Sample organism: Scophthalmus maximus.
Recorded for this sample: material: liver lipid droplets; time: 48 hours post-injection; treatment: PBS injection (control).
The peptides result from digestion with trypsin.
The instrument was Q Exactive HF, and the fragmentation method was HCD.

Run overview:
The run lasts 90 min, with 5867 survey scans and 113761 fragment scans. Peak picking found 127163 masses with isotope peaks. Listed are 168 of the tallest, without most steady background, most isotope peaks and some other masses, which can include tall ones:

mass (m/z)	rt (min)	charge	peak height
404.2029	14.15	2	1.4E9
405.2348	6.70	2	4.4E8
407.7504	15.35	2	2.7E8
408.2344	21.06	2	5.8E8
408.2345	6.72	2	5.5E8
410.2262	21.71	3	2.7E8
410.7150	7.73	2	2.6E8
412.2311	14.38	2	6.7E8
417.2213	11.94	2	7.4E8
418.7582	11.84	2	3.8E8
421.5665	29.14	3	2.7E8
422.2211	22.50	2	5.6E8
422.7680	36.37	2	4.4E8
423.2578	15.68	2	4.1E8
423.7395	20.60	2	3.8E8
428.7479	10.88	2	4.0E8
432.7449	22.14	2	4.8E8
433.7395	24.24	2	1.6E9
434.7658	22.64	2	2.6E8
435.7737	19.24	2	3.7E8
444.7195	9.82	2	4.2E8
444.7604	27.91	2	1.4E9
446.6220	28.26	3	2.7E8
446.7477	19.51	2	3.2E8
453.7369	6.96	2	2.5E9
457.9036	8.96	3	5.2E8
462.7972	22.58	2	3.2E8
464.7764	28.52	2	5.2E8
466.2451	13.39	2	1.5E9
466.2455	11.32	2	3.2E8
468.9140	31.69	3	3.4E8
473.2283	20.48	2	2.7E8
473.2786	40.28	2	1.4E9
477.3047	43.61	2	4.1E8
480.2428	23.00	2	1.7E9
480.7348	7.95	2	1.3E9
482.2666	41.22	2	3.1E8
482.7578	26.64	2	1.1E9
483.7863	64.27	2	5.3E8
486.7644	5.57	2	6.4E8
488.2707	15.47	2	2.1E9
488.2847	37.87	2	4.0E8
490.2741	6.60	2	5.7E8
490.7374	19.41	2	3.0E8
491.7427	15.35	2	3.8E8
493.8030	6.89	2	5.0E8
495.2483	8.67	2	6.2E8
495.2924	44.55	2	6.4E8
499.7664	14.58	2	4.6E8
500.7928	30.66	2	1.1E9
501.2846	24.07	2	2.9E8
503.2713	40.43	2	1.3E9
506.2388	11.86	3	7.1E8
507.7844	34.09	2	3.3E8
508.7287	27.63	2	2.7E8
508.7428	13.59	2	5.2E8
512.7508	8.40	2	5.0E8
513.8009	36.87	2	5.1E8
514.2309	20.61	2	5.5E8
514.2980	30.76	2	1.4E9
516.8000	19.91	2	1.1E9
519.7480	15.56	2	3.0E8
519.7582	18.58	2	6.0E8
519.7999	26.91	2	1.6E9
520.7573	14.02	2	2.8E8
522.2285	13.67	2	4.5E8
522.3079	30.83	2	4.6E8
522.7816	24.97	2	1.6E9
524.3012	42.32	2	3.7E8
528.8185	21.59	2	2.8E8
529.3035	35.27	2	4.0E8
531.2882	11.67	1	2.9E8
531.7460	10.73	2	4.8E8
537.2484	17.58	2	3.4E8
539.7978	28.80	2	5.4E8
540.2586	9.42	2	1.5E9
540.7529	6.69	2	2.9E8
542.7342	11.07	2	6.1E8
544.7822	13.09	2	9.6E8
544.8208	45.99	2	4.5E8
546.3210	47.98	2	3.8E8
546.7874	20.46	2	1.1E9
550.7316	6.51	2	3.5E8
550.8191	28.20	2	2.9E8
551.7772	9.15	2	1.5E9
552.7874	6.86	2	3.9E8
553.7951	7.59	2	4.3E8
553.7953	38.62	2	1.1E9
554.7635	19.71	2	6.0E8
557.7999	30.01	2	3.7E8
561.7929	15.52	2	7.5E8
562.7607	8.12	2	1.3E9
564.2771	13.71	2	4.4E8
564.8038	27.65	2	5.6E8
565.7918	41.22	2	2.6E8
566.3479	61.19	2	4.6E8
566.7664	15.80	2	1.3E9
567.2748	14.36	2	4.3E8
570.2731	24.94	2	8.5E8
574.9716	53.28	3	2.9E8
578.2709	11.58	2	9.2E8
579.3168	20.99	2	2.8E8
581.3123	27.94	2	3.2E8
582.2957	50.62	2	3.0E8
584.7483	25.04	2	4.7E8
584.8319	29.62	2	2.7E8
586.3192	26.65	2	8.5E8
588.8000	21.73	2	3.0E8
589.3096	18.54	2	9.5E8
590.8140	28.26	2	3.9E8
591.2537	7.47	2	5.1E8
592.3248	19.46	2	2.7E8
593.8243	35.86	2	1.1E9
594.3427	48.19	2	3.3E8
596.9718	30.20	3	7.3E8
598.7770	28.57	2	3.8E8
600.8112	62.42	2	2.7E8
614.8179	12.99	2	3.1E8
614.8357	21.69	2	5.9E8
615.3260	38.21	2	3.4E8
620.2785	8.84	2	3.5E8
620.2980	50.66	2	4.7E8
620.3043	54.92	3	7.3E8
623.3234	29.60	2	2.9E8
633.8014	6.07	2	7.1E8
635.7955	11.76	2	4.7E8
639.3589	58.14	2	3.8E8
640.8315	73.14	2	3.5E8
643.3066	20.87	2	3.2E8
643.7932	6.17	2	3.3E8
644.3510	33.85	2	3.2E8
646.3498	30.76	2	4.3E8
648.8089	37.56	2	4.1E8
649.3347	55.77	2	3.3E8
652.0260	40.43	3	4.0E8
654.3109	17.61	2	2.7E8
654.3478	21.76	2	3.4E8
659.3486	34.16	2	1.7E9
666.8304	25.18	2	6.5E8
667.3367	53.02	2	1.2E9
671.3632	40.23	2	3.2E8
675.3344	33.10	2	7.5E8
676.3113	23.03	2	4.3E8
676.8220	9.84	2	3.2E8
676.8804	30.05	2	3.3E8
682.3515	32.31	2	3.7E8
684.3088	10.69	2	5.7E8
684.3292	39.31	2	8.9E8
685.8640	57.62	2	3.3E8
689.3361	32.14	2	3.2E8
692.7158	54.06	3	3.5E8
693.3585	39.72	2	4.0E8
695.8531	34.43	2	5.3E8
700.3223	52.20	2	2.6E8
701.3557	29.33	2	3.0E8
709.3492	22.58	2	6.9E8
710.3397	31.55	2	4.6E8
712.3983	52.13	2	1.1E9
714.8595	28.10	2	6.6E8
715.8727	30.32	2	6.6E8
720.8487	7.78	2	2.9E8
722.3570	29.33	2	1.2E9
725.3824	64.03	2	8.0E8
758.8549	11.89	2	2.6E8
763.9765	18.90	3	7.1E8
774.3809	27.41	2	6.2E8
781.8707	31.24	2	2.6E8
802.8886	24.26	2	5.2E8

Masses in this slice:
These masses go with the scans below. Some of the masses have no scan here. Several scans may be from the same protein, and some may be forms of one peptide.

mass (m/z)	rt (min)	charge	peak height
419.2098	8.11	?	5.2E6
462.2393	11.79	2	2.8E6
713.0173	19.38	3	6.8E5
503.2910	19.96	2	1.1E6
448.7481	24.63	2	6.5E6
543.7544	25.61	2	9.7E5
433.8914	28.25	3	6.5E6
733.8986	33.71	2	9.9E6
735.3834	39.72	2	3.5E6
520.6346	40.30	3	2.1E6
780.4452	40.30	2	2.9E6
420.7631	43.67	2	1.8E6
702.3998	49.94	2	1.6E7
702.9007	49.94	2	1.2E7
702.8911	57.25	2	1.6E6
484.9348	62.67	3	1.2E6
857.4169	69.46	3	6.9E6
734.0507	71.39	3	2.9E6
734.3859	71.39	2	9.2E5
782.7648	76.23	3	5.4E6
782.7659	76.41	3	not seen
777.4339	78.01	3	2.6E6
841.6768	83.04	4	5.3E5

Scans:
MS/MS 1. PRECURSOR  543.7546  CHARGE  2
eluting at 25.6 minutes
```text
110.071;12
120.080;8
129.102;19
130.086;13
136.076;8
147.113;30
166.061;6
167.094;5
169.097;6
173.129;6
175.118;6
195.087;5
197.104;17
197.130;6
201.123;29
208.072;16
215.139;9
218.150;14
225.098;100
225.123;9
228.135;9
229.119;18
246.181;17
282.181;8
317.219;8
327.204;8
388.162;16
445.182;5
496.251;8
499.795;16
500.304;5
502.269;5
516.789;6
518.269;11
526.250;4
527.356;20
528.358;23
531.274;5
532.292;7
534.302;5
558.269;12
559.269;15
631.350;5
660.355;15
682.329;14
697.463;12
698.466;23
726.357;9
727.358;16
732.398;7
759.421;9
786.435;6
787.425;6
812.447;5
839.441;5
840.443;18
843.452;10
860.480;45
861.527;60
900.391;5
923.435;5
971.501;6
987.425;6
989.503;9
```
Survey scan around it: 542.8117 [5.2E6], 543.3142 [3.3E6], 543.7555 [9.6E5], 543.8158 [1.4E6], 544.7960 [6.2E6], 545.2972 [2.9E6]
Annotated peaks: y1 +R at 175.118; y4 +SSF at 496.251; y5 +W at 682.329; y7 +AM[Oxidation] at 900.391; y8 +S at 987.425; y8-CH4SO at 923.435; b2-H2O at 169.097; immonium F at 120.080
Assignment: VSAM[Oxidation]WSSFR
Probability: 0.90
Alternative assignments: none close
Probably co-isolated: SHYGIPAIVK [z=2] - y1 at 147.113; b2 at 225.098; y2 at 246.181; b3 at 388.162; b4 at 445.182; y5 at 527.356; b5 at 558.269; y7 at 697.463; b7 at 726.357; b8 at 839.441

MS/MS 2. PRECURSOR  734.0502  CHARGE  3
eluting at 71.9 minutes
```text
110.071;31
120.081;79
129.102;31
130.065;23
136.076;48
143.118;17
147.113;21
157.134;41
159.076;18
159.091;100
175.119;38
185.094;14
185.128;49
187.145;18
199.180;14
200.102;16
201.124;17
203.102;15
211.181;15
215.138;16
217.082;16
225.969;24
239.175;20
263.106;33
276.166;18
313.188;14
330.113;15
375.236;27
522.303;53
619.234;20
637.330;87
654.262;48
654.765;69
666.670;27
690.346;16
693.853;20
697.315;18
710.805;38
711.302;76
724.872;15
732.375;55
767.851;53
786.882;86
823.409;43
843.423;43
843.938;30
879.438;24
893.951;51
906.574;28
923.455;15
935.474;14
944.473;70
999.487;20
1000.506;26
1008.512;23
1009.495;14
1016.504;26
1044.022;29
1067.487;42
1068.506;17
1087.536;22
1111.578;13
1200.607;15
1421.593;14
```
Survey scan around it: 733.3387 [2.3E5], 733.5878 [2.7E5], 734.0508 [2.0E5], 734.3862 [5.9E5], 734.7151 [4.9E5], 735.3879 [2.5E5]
Annotated peaks: y1 +K at 147.113; y7 at 732.375; y8 +F at 879.438; y9 +H at 1016.504; y10 +A at 1087.536; y11 +I at 1200.607; y12^2 +W at 693.853; y14^2 +GE at 786.882; y15^2 +L at 843.423; y16^2 +T at 893.951; y17^2 +T at 944.473; y18^2 +Q at 1008.512; y19^2 +A at 1044.022; b2 +IA at 185.128; b3 +Q at 313.188; b9 at 1000.506; y1-H2O at 129.102; y17-H2O^2 at 935.474; a2 at 157.134; internal-TT-H2O at 185.094; internal-TL-CO at 187.145; internal-AQ at 200.102; internal-TT at 203.102; internal-TL at 215.138; immonium H at 110.071; immonium F at 120.081; immonium W at 159.091
Assignment: IAQTTLGEWIAHFPAC[Carbamidomethyl]LGSK
Probability: 0.90
Alternative assignments: none close

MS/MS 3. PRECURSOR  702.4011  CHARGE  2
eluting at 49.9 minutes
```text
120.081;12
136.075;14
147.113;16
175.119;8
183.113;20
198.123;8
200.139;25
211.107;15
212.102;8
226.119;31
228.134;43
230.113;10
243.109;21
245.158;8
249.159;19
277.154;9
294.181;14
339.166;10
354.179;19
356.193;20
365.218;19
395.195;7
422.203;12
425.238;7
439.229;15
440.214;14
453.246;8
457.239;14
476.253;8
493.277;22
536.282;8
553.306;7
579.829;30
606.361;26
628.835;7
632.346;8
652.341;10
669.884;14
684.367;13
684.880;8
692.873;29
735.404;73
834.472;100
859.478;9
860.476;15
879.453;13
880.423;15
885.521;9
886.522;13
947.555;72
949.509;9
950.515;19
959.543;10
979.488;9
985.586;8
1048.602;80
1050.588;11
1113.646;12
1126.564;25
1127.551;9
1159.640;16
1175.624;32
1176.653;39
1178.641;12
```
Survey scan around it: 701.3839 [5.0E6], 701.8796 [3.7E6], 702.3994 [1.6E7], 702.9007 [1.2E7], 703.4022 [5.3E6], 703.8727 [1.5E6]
Annotated peaks: y1 +K at 147.113; y2 +F at 294.181; y3 +A at 365.218; y4 +Q at 493.277; y5 +I at 606.361; y6 +E at 735.404; y7 +V at 834.472; y8 +L at 947.555; y9 +T at 1048.602; y10 +Q at 1176.653; b2 +LN at 228.134; b3 +Q at 356.193; b4 +T at 457.239; y2-NH3 at 277.154; y4-NH3 at 476.253; y10-NH3 at 1159.640; y10-H2O^2 at 579.829; b2-NH3 at 211.107; b3-NH3 at 339.166; b4-H2O at 439.229; b4-NH3 at 440.214; a2 at 200.139; internal-QT-H2O at 212.102; internal-QT at 230.113; internal-NQ at 243.109; immonium F at 120.081
Assignment: LNQTLVEIQAFK
Probability: 0.99
Alternative assignments: none close

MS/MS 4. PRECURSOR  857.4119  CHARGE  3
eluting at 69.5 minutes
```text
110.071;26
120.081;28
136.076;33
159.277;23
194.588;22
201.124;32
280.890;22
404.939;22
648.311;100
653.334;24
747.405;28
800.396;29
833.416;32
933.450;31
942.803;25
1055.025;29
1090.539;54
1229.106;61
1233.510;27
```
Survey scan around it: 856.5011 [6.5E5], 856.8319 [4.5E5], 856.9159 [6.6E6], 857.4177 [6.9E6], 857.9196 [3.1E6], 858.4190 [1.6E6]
Annotated peaks: none made
Assignment: unidentified

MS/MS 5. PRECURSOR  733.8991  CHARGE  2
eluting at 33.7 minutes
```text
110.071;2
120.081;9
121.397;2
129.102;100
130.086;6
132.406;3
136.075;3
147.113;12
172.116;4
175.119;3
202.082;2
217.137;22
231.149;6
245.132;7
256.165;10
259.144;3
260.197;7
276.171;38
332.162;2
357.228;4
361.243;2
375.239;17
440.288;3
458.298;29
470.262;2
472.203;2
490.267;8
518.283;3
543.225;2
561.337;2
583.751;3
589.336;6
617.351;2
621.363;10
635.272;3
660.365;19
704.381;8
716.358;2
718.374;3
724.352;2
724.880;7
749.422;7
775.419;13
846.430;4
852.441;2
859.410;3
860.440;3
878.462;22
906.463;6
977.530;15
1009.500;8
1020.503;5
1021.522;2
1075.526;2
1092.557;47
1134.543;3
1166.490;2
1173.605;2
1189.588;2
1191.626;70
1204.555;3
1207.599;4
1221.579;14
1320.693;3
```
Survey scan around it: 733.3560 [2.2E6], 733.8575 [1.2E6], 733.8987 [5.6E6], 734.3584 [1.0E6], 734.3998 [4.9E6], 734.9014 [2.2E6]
Annotated peaks: y1 +K at 147.113; y2 +I at 260.197; y3 +T at 361.243; y4 +P at 458.298; y5 +Y at 621.363; y6 +Q at 749.422; y7 +E at 878.462; y8 +V at 977.530; y9 +D at 1092.557; y10 +V at 1191.626; y11^2 +K at 660.365; b2 +FK at 276.171; b3 +V at 375.239; b4 +D at 490.267; b5 +V at 589.336; b6 +E at 718.374; b7 +Q at 846.430; b8 +Y at 1009.500; b10 +PT at 1207.599; b11 +I at 1320.693; y1-H2O at 129.102; y1-NH3 at 130.086; y4-H2O at 440.288; y9-NH3 at 1075.526; y10-H2O at 1173.605; b2-NH3 at 259.144; b3-H2O at 357.228; b10-H2O at 1189.588; a5 at 561.337; internal-DVEQ at 472.203; immonium F at 120.081; immonium Y at 136.075
Assignment: FKVDVEQYPTIK
Probability: 0.99
Alternative assignments: none close
Probably co-isolated: MLSNNMASVEELK [z=2] - b2 at 245.132; b3 at 332.162; y4 at 518.283; y5 at 617.351; y6 at 704.381; y7 at 775.419; y8 at 906.463; y9 at 1020.503; y10 at 1134.543; y11 at 1221.579

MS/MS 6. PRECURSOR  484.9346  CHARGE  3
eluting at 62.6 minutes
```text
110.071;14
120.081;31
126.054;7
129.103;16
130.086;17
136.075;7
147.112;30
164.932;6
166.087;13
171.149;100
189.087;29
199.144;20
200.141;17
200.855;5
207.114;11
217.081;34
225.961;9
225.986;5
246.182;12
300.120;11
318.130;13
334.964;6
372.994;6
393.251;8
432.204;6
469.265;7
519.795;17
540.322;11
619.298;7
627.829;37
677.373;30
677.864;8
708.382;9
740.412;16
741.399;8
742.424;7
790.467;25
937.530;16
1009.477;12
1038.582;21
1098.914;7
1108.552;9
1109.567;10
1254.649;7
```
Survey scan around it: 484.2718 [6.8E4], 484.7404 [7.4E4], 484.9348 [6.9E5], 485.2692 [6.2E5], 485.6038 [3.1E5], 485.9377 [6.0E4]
Annotated peaks: y1 +K at 147.112; y2 +V at 246.182; y3 +F at 393.251; y4 +F at 540.322; y5 +H at 677.373; y6 +L at 790.467; y7 +F at 937.530; y7^2 at 469.265; y8 +T at 1038.582; y8^2 at 519.795; y10 +SE at 1254.649; y10^2 at 627.829; b2 +VV at 199.144; y1-H2O at 129.103; y1-NH3 at 130.086; a2 at 171.149; internal-SE-CO at 189.087; internal-SE at 217.081; internal-SET-H2O at 300.120; internal-SET at 318.130; internal-HFF at 432.204; immonium H at 110.071; immonium F at 120.081
Assignment: VVSETFLHFFVK
Probability: 0.99
Alternative assignments: none close

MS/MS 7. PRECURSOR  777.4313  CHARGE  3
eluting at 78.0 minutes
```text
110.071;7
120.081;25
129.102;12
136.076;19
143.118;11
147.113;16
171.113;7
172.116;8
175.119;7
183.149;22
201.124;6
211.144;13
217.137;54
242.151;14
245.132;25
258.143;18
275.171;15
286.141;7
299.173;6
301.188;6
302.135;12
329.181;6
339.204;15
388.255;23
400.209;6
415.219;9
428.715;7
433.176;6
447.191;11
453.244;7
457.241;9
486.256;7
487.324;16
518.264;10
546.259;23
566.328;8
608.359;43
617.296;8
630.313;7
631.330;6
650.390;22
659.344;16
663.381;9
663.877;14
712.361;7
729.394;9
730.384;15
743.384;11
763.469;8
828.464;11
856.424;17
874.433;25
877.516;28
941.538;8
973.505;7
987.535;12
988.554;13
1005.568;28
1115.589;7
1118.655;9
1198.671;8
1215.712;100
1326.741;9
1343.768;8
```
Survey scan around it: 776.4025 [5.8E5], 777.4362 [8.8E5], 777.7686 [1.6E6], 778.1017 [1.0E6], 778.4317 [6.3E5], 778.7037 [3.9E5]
Annotated peaks: y1 +K at 147.113; y2 +Q at 275.171; y3 +I at 388.255; y4 +V at 487.324; y5 +Y at 650.390; y6 +L at 763.469; y7 +N at 877.516; y8 +Q at 1005.568; y9 +L at 1118.655; y10 +P at 1215.712; y10^2 at 608.359; y11 +Q at 1343.768; b2 +MI at 245.132; b4 +SD at 447.191; b5 +V at 546.259; b6 +I at 659.344; b7 +A at 730.384; b9 +SG at 874.433; y1-H2O at 129.102; y2-NH3 at 258.143; y8-NH3 at 988.554; y11-NH3 at 1326.741; y11-NH3^2 at 663.877; b9-H2O at 856.424; a2 at 217.137; a5 at 518.264; internal-GI-CO at 143.118; internal-GI at 171.113; internal-PL-CO at 183.149; internal-IS at 201.124; internal-PL at 211.144; internal-IQ at 242.151; internal-GIQ at 299.173; internal-SDV at 302.135; internal-IASG at 329.181; internal-IQP at 339.204; internal-ISDV at 415.219; internal-PLQN at 453.244; internal-PLQNL at 566.328; internal-PLQNLY at 729.394; immonium Y at 136.076
Assignment: MISDVIASGIQPLQNLYVIQK
Probability: 0.99
Alternative assignments: none close

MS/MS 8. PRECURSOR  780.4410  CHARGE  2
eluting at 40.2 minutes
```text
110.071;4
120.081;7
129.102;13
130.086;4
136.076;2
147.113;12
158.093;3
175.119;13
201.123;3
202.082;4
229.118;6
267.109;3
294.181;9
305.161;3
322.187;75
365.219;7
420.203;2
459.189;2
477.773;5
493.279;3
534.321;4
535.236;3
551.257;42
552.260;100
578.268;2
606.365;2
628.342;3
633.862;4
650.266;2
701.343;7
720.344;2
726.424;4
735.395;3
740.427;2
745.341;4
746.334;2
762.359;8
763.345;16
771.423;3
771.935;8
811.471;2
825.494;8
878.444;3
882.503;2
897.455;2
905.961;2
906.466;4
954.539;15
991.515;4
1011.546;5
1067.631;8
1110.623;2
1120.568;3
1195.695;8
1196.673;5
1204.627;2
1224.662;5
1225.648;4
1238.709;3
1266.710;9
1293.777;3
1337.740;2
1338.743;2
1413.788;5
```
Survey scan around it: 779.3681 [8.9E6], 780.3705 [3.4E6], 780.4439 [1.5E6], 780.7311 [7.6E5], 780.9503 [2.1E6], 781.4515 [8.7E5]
Against scan 3, the neutral mass is about 156.08 Da heavier. Shared peaks include that scan's y1, y2, y3, y4, y5 and y6.
Annotated peaks: y1 +K at 147.113; y2 +F at 294.181; y3 +A at 365.219; y4 +Q at 493.279; y5 +I at 606.365; y6 +E at 735.395; b6 at 726.424; b7 +V at 825.494; b8 +E at 954.539; b8^2 at 477.773; b9 +I at 1067.631; b9^2 at 534.321; b10 +Q at 1195.695; b11 +A at 1266.710; b11^2 at 633.862; b12 +F at 1413.788; y1-H2O at 129.102; y1-NH3 at 130.086; precursor-NH3^2 at 771.935; immonium F at 120.081
Assignment: RLNQTLVEIQAFK
Probability: 0.90
Alternative assignments: none close

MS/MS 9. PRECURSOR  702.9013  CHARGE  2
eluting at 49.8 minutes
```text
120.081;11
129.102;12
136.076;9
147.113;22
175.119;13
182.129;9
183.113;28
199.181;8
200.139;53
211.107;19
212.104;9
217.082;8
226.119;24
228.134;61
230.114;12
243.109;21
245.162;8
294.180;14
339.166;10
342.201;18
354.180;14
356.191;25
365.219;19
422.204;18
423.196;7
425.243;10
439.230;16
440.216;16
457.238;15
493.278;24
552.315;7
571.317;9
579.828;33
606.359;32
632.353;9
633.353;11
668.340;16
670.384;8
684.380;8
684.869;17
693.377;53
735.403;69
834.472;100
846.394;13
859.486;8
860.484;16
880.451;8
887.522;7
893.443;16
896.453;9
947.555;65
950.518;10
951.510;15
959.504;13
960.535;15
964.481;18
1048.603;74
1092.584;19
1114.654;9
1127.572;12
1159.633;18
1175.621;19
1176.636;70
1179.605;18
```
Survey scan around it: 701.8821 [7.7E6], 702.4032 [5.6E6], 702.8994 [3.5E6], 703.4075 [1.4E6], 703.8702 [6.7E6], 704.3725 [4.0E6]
Annotated peaks: y1 +K at 147.113; y2 +F at 294.180; y3 +A at 365.219; y4 +Q at 493.278; y5 +I at 606.359; y6 +E at 735.403; y7 +V at 834.472; y8 +L at 947.555; y9 +T at 1048.603; b2 +LN at 228.134; b3 +Q at 356.191; b4 +T at 457.238; y1-H2O at 129.102; y10-NH3 at 1159.633; y10-H2O^2 at 579.828; b2-NH3 at 211.107; b3-NH3 at 339.166; b4-H2O at 439.230; b4-NH3 at 440.216; b5-H2O at 552.315; a2 at 200.139; internal-QT-H2O at 212.104; internal-QT at 230.114; internal-NQ at 243.109; internal-LVE at 342.201; immonium F at 120.081
Assignment: LNQTLVEIQAFK with an M+1 precursor
Probability: 0.99
Alternative assignments: none close

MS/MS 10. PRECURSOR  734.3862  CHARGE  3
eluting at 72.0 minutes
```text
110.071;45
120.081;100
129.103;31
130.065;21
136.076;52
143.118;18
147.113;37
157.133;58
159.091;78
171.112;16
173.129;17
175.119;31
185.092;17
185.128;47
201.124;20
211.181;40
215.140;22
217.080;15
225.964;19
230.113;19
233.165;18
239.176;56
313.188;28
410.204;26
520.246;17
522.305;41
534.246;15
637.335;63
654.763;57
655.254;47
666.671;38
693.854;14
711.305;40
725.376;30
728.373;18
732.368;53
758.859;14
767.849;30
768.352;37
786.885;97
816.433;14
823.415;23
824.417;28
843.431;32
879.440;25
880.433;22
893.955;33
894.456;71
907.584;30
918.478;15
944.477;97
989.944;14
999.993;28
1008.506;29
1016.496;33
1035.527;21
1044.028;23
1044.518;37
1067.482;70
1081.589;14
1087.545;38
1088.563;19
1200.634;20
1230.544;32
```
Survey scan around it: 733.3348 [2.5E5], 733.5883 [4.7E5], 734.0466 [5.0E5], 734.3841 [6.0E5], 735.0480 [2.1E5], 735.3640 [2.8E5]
Annotated peaks: y1 +K at 147.113; y7 at 732.368; y8 +F at 879.440; y9 +H at 1016.496; y10 +A at 1087.545; y11 +I at 1200.634; y12^2 +W at 693.854; y14^2 +GE at 786.885; y15^2 +L at 843.431; y16^2 +T at 893.955; y17^2 +T at 944.477; y18^2 +Q at 1008.506; y19^2 +A at 1044.028; b2 +IA at 185.128; b3 +Q at 313.188; y1-H2O at 129.103; y18-NH3^2 at 999.993; a2 at 157.133; precursor-NH3^3 at 728.373; internal-LG-CO at 143.118; internal-LG at 171.112; internal-TL at 215.140; internal-QT at 230.113; immonium H at 110.071; immonium F at 120.081; immonium W at 159.091; y16^2 13C at 894.456
Assignment: IAQTTLGEWIAHFPAC[Carbamidomethyl]LGSK with an M+1 precursor
Probability: 0.90
Alternative assignments: none close

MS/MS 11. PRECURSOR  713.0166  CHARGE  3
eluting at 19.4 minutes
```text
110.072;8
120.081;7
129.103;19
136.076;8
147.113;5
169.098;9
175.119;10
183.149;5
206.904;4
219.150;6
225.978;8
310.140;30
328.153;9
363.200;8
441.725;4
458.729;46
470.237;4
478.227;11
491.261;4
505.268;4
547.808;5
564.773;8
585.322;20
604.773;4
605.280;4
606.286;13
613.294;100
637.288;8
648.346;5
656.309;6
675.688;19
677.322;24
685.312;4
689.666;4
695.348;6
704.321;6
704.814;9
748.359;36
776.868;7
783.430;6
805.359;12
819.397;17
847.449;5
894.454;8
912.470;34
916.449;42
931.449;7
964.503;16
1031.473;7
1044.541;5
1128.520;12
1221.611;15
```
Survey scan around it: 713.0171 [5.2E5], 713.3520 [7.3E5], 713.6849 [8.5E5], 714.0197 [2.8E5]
Annotated peaks: y1 +R at 175.119; y3 +TS at 363.200; y4 +D at 478.227; y5 +Q at 606.286; y6 +A at 677.322; y7 +A at 748.359; y8 +A at 819.397; y9 +P at 916.449; y9^2 at 458.729; y10 +D at 1031.473; y11 +P at 1128.520; y11^2 at 564.773; y12^2 +P at 613.294; y15^2 +PTE at 776.868; b5 at 585.322; b7 +PT at 783.430; b8 +E at 912.470; b9^2 +P at 505.268; b11 +PD at 1221.611; b13^2 +PA at 695.348; b8-H2O at 894.454; internal-PA at 169.098; internal-PPD at 310.140; internal-EPT at 328.153; internal-PTEPPD at 637.288
Assignment: VKDLEPTEPPDPAAAQDTSR
Probability: 0.99
Alternative assignments: none close

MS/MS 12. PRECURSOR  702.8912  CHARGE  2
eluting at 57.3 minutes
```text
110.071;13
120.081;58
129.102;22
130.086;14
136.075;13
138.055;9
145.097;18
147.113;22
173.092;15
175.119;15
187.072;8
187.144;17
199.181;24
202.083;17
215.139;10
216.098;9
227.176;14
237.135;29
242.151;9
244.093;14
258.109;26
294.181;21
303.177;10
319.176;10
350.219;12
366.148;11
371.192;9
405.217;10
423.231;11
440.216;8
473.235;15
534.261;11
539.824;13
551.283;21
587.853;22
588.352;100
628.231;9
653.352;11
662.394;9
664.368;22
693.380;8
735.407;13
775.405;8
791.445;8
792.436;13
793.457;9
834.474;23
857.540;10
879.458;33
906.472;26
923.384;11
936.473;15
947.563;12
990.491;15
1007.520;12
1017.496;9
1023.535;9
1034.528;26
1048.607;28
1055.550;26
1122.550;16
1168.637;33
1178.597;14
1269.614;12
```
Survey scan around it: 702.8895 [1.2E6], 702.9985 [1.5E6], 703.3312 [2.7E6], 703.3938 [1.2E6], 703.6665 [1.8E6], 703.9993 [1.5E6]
Compared with scan 3, the neutral mass is about 0.98 Da heavier. Recurring here: that scan's y1, y2, y6, y7, y8 and y9.
Annotated peaks: y1 +K at 147.113; y2 +F at 294.181; y6 at 735.407; y7 +V at 834.474; y8 +L at 947.563; y9 +T at 1048.607; y1-H2O at 129.102; y1-NH3 at 130.086; b4-H2O at 440.216; b6-NH3 at 653.352; b9-NH3 at 1023.535; internal-EIQ at 371.192; immonium F at 120.081
Assignment: LN[Deamidated]QTLVEIQAFK
Probability: 0.98
Alternative assignments: none close

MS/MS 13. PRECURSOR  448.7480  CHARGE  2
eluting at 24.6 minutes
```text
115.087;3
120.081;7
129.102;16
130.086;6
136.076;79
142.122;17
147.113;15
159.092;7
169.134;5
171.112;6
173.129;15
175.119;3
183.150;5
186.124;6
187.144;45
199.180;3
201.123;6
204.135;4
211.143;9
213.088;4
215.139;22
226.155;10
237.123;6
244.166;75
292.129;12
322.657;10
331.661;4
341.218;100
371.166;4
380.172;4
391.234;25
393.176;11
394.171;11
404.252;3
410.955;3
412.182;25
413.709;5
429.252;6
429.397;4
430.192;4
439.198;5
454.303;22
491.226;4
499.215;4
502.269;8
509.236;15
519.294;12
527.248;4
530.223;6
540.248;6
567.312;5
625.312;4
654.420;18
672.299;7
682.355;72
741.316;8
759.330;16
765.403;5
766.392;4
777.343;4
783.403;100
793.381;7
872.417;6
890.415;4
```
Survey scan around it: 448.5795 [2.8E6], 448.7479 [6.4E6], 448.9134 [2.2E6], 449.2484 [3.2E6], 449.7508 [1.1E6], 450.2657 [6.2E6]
Annotated peaks: y1 +K at 147.113; y2 +P at 244.166; y3 +F at 391.234; y4 +Q at 519.294; y5 +Y at 682.355; y6 +T at 783.403; b2 +IT at 215.139; y1-H2O at 129.102; y1-NH3 at 130.086; y2-H2O at 226.155; y4-NH3 at 502.269; a2 at 187.144; internal-YQ at 292.129; internal-TYQ at 393.176; internal-YQF at 439.198; internal-TYQF at 540.248; immonium F at 120.081; immonium Y at 136.076
Assignment: ITYQFPK
Probability: 0.99
Alternative assignments: none close
Probably co-isolated: EGKDPYSILPPK [z=3] - y3 at 341.218; b4 at 430.192; y4 at 454.303; b5 at 527.248; y6 at 654.420; b7 at 777.343

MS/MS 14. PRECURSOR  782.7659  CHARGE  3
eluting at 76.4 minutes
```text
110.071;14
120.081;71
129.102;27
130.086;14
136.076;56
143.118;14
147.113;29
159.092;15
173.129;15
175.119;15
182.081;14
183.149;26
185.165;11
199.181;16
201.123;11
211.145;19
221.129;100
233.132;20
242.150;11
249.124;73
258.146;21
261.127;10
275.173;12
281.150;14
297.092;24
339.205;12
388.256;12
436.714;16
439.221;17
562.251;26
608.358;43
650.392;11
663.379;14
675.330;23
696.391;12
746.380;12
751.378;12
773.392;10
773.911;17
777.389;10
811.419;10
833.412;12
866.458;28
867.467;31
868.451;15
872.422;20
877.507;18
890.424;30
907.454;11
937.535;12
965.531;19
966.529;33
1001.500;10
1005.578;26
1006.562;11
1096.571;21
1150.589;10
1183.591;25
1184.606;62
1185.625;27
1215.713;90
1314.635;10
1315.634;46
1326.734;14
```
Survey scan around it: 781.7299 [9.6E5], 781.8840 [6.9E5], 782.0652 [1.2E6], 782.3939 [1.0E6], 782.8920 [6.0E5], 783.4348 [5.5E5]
Relative to scan 7, the neutral mass is about 16.00 Da heavier. Shared peaks include scan 7's y1, y2, y3, y5, y7, y8, y10 and y10^2. Moved by the same mass: scan 7's b5 to 562.251, b7 to 746.380, b9 to 890.424.
Annotated peaks: y1 +K at 147.113; y2 +Q at 275.173; y3 +I at 388.256; y5 +YV at 650.392; y7 +NL at 877.507; y8 +Q at 1005.578; y10 +PL at 1215.713; y10^2 at 608.358; b2 +M[Oxidation]I at 261.127; b5 +SDV at 562.251; b6 +I at 675.330; b7 +A at 746.380; b8 +S at 833.412; b9 +G at 890.424; y1-H2O at 129.102; y1-NH3 at 130.086; y2-NH3 at 258.146; y11-NH3 at 1326.734; b9-H2O at 872.422; a2 at 233.132; internal-IQP at 339.205; immonium Y at 136.076
Assignment: M[Oxidation]ISDVIASGIQPLQNLYVIQK
Probability: 0.99
Alternative assignments: none close
Probably co-isolated: TFMSMVSNLLYEK [z=2] - b2 at 249.124; y3 at 439.221; y7 at 866.458; y8 at 965.531; y9 at 1096.571

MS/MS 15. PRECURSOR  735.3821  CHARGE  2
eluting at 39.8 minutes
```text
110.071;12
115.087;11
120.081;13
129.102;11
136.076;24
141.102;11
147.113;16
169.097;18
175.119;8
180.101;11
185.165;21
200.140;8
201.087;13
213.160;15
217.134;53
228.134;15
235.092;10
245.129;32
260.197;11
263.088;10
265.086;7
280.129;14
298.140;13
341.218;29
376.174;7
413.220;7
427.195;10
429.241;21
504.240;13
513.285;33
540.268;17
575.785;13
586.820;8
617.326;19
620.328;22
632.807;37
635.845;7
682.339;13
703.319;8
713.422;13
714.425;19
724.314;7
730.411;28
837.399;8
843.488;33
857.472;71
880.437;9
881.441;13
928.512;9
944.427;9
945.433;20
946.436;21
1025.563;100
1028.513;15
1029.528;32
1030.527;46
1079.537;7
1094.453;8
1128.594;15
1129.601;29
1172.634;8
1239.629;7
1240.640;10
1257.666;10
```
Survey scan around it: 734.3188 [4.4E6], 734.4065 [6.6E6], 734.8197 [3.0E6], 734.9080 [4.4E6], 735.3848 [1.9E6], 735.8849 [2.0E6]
Annotated peaks: y1 +K at 147.113; y2 +I at 260.197; y8 at 857.472; y8^2 at 429.241; y9 +A at 928.512; y10 +P at 1025.563; y10^2 at 513.285; y11 +F at 1172.634; y11^2 at 586.820; b2 +EA at 201.087; b3 +P at 298.140; y1-H2O at 129.102; b3-H2O at 280.129; b4-H2O at 427.195; internal-APFP at 413.220; immonium F at 120.081
Assignment: EAPFPAPGNTVEIK
Probability: 0.99
Alternative assignments: none close
Probably co-isolated: AAYGSHHLLEANVLLINQDK [z=3] - y4 at 504.240; y5 at 617.326; b7 at 724.314; y6 at 730.411; b8 at 837.399

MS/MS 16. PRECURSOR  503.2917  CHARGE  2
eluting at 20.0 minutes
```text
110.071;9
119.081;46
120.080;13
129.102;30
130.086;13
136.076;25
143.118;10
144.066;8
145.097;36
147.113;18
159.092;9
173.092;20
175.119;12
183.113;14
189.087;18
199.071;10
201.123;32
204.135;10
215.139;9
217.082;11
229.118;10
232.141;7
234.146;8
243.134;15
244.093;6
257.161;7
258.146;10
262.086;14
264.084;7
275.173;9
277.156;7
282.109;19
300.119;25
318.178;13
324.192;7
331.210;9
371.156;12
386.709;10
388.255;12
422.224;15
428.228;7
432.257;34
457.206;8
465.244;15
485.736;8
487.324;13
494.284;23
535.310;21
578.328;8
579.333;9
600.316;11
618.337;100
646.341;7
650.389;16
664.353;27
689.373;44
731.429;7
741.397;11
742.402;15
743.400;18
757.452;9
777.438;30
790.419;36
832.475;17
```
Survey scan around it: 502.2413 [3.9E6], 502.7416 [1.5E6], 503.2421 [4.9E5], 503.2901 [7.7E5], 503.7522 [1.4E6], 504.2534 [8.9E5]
Relative to scan 7, the neutral mass is about 1324.70 Da lighter. Shared peaks include that scan's y1, y2, y3, y4 and y5.
Annotated peaks: y1 +K at 147.113; y2 +Q at 275.173; y3 +I at 388.255; y4 +V at 487.324; y5 +Y at 650.389; y1-H2O at 129.102; y1-NH3 at 130.086; y2-H2O at 257.161; y2-NH3 at 258.146; b5-H2O at 600.316; precursor-H2O^2 at 494.284; immonium Y at 136.076
Assignment: QNLYVIQK
Probability: 0.90
Alternative assignments: none close

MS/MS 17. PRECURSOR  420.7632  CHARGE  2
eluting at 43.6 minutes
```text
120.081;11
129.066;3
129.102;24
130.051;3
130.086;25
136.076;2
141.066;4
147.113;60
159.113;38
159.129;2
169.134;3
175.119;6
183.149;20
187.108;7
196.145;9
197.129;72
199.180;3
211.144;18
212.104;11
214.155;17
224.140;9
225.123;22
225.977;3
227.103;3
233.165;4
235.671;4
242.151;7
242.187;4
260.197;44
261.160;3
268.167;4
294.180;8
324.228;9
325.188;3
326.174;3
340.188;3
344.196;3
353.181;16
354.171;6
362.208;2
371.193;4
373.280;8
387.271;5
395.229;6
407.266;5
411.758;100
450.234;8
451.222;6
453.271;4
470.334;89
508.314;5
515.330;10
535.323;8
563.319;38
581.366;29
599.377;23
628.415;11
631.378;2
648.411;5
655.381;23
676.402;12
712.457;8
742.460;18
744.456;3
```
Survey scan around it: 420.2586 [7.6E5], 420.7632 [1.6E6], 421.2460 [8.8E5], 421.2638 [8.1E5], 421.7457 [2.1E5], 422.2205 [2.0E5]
Annotated peaks: y1 +K at 147.113; y2 +L at 260.197; y3 +I at 373.280; y4 +P at 470.334; y4^2 at 235.671; y5 +E at 599.377; y6 +L at 712.457; b1 +[Carbamidomethyl]-A at 129.066; b2 +L at 242.151; b3 +E at 371.193; y1-H2O at 129.102; y1-NH3 at 130.086; y2-H2O at 242.187; y5-H2O at 581.366; b2-H2O at 224.140; b3-H2O at 353.181; b4-H2O at 450.234; b5-H2O at 563.319; b6-H2O at 676.402; a2 at 214.155; precursor-H2O^2 at 411.758; internal-PI-CO at 183.149; internal-PI at 211.144; internal-EP at 227.103; internal-PIL at 324.228; internal-LEP at 340.188; internal-LEPI at 453.271
Assignment: [Carbamidomethyl]-ALEPILK
Probability: 0.75
Alternative assignments: none close

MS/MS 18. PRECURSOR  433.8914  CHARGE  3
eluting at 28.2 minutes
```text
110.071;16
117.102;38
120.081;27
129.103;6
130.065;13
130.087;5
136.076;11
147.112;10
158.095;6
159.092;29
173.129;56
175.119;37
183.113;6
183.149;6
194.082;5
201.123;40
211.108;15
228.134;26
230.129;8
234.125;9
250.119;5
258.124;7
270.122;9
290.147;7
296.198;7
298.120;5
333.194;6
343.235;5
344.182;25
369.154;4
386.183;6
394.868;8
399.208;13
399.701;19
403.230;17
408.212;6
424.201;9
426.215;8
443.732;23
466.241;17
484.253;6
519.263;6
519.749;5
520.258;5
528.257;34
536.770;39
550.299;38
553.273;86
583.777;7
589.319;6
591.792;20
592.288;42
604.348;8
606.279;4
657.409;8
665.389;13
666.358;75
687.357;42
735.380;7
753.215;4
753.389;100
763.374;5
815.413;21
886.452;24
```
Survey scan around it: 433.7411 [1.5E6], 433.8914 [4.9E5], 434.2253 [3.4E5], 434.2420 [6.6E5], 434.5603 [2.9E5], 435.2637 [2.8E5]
Annotated peaks: y1 +R at 175.119; y2 +D at 290.147; y3 +I at 403.230; y4 +F at 550.299; y5 +H at 687.357; y5^2 at 344.182; y6 +Q at 815.413; y6^2 at 408.212; y7 +A at 886.452; y7^2 at 443.732; y8^2 +W at 536.770; b2 +VQ at 228.134; y1-NH3 at 158.095; y6-H2O^2 at 399.208; y6-NH3^2 at 399.701; y8-NH3^2 at 528.257; y9-H2O^2 at 591.792; y9-NH3^2 at 592.288; b2-NH3 at 211.108; internal-WA-CO at 230.129; internal-WA at 258.124; internal-QWA at 386.183; immonium H at 110.071; immonium F at 120.081; immonium W at 159.092
Assignment: VQWAQHFIDR
Probability: 0.99
Alternative assignments: none close

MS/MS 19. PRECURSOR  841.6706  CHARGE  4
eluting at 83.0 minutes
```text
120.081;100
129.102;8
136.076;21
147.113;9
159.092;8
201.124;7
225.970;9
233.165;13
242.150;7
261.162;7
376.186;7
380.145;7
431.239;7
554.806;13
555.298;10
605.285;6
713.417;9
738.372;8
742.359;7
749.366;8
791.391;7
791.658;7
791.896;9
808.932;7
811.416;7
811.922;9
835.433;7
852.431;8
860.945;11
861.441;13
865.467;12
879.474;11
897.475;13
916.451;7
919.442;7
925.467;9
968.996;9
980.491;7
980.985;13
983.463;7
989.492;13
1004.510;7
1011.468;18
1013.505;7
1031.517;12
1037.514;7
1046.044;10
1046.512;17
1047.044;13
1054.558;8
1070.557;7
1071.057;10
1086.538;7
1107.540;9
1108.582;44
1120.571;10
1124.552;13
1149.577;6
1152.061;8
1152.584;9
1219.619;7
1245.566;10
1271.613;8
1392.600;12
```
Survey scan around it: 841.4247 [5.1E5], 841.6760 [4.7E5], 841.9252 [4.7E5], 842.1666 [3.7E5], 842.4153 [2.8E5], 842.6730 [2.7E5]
Annotated peaks: y1 +K at 147.113; y3 +FH at 431.239; y5^3 +GI at 201.124; y10 at 1108.582; y10^2 at 554.806; y14^2 at 811.416; y15^2 +V at 860.945; y16^2 +E at 925.467; y17^2 +Q at 989.492; y18^2 +I at 1046.044; b2 +FL at 261.162; b6 at 749.366; b8 +FD at 1011.468; b9 +L at 1124.552; b10 +F at 1271.613; y1-H2O at 129.102; y11-NH3 at 1219.619; y13-NH3^2 at 738.372; y15-NH3^2 at 852.431; y16-H2O^2 at 916.451; y17-H2O^2 at 980.491; y17-NH3^2 at 980.985; y18-NH3^2 at 1037.514; b9-NH3 at 1107.540; a2 at 233.165; a8 at 983.463; internal-LQ at 242.150; internal-FDL at 376.186; immonium F at 120.081; y14^2 13C at 811.922; y15^2 13C at 861.441
Assignment: FLQTQMFDLFIQEVEQQQPGPQQGIFHK with an M+2 precursor
Probability: 0.90
Alternative assignments: none close

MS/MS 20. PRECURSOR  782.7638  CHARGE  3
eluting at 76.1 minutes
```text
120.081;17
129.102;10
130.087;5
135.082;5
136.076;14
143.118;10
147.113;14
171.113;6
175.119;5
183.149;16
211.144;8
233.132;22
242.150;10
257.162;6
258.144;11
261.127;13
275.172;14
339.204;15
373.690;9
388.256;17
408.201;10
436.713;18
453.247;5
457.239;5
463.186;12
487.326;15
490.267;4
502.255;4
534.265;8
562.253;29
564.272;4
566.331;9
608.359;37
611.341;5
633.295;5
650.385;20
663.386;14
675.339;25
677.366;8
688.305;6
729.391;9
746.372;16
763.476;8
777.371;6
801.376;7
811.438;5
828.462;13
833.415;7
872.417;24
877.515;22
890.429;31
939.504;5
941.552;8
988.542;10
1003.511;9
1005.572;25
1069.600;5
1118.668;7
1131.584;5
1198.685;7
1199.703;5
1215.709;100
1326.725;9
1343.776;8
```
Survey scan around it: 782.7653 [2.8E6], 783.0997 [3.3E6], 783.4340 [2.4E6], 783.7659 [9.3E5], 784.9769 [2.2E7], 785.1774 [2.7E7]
Same precursor as scan 14 and at about the same time. The peaks in common include scan 14's y1, y2, y3, y5, y7, y8, y10 and y10^2.
Annotated peaks: y1 +K at 147.113; y2 +Q at 275.172; y3 +I at 388.256; y4 +V at 487.326; y5 +Y at 650.385; y6 +L at 763.476; y7 +N at 877.515; y8 +Q at 1005.572; y9 +L at 1118.668; y10 +P at 1215.709; y10^2 at 608.359; y11 +Q at 1343.776; b2 +M[Oxidation]I at 261.127; b4 +SD at 463.186; b5 +V at 562.253; b6 +I at 675.339; b7 +A at 746.372; b8 +S at 833.415; b9 +G at 890.429; b10 +I at 1003.511; b11 +Q at 1131.584; y1-H2O at 129.102; y1-NH3 at 130.087; y2-H2O at 257.162; y2-NH3 at 258.144; y8-NH3 at 988.542; y10-NH3 at 1198.685; b6-CH4SO at 611.341; b9-H2O at 872.417; a2 at 233.132; internal-GI-CO at 143.118; internal-GI at 171.113; internal-PL-CO at 183.149; internal-PL at 211.144; internal-IQ at 242.150; internal-IQP at 339.204; internal-PLQN at 453.247; internal-NLYV at 490.267; internal-PLQNL at 566.331; internal-PLQNLY at 729.391; immonium Y at 136.076
Assignment: M[Oxidation]ISDVIASGIQPLQNLYVIQK
Probability: 0.99
Alternative assignments: none close

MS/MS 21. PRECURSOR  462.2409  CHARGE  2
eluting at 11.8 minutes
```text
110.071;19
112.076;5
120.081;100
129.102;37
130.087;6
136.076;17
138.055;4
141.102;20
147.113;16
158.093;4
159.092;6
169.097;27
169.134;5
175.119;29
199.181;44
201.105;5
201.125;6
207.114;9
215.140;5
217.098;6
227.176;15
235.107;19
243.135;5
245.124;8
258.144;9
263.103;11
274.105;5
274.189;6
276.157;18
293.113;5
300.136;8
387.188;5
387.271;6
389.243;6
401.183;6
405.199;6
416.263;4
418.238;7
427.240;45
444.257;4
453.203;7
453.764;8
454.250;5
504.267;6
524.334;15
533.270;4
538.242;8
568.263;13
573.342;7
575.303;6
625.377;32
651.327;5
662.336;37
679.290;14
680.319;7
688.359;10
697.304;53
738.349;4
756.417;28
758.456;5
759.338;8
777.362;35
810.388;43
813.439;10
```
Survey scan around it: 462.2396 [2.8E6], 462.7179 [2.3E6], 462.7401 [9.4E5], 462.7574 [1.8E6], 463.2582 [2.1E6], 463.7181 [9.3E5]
Annotated peaks: y1 +K at 147.113; y2 +E at 276.157; y3 +E at 405.199; y4 +Y at 568.263; y5 +E at 697.304; y6 +L at 810.388; b2 +IL at 227.176; b6 at 777.362; y1-H2O at 129.102; y1-NH3 at 130.087; y2-H2O at 258.144; y3-H2O at 387.188; y5-H2O at 679.290; a2 at 199.181; immonium Y at 136.076
Assignment: ILEYEEK
Probability: 0.99
Alternative assignments: none close

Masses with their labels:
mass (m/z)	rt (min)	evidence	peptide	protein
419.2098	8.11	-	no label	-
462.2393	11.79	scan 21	ILEYEEK	Putative DENN domain-containing protein 2D (A0A2U9BYA1)
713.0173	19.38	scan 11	VKDLEPTEPPDPAAAQDTSR	Putative DENN domain-containing protein 2D (A0A2U9BYA1)
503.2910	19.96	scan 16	QNLYVIQK	maleylacetoacetate isomerase (A0A6A4TQY0)
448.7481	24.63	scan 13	ITYQFPK	Putative DENN domain-containing protein 2D (A0A2U9BYA1)
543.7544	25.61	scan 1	VSAM[Oxidation]WSSFR	Putative DENN domain-containing protein 2D (A0A2U9BYA1)
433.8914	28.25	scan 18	VQWAQHFIDR	maleylacetoacetate isomerase (A0A6A4TQY0)
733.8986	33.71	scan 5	FKVDVEQYPTIK	maleylacetoacetate isomerase (A0A6A4TQY0)
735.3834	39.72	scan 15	EAPFPAPGNTVEIK	Putative DENN domain-containing protein 2D (A0A2U9BYA1)
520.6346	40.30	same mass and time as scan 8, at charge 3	RLNQTLVEIQAFK	maleylacetoacetate isomerase (A0A6A4TQY0)
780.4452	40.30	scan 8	RLNQTLVEIQAFK	maleylacetoacetate isomerase (A0A6A4TQY0)
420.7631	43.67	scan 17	[Carbamidomethyl]-ALEPILK (uncertain)	maleylacetoacetate isomerase (A0A6A4TQY0), if the peptide is right
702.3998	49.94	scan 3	LNQTLVEIQAFK	maleylacetoacetate isomerase (A0A6A4TQY0)
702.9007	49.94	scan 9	LNQTLVEIQAFK with an M+1 precursor	maleylacetoacetate isomerase (A0A6A4TQY0)
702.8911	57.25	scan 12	LN[Deamidated]QTLVEIQAFK	maleylacetoacetate isomerase (A0A6A4TQY0)
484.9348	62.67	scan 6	VVSETFLHFFVK	Putative DENN domain-containing protein 2D (A0A2U9BYA1)
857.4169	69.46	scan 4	no label	-
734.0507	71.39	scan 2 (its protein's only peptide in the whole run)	IAQTTLGEWIAHFPAC[Carbamidomethyl]LGSK	Mannose-6-phosphate isomerase (A0A2U9BUV4) (rests on one peptide)
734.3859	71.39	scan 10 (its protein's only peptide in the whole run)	IAQTTLGEWIAHFPAC[Carbamidomethyl]LGSK with an M+1 precursor	Mannose-6-phosphate isomerase (A0A2U9BUV4) (rests on one peptide)
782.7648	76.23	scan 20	M[Oxidation]ISDVIASGIQPLQNLYVIQK	maleylacetoacetate isomerase (A0A6A4TQY0)
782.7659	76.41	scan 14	M[Oxidation]ISDVIASGIQPLQNLYVIQK	maleylacetoacetate isomerase (A0A6A4TQY0)
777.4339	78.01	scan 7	MISDVIASGIQPLQNLYVIQK	maleylacetoacetate isomerase (A0A6A4TQY0)
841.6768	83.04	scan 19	FLQTQMFDLFIQEVEQQQPGPQQGIFHK with an M+2 precursor	Putative DENN domain-containing protein 2D (A0A2U9BYA1)

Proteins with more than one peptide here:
- Scans 1, 6, 11, 13, 15, 19 and 21: 7 peptides of Putative DENN domain-containing protein 2D (SMAX5B_000520, A0A2U9BYA1). These scans cover residues 389-397, 404-423, 455-461, 573-586, 753-764, 804-831 and 833-839 of its 848 residues.
- Scans 3, 5, 7, 8, 9, 12, 14, 16, 18 and 20: 6 peptides of maleylacetoacetate isomerase (F2P81_003580, A0A6A4TQY0). These scans cover residues 105-125, 131-140 and 179-203 of its 223 residues. Scan 17 may belong here too.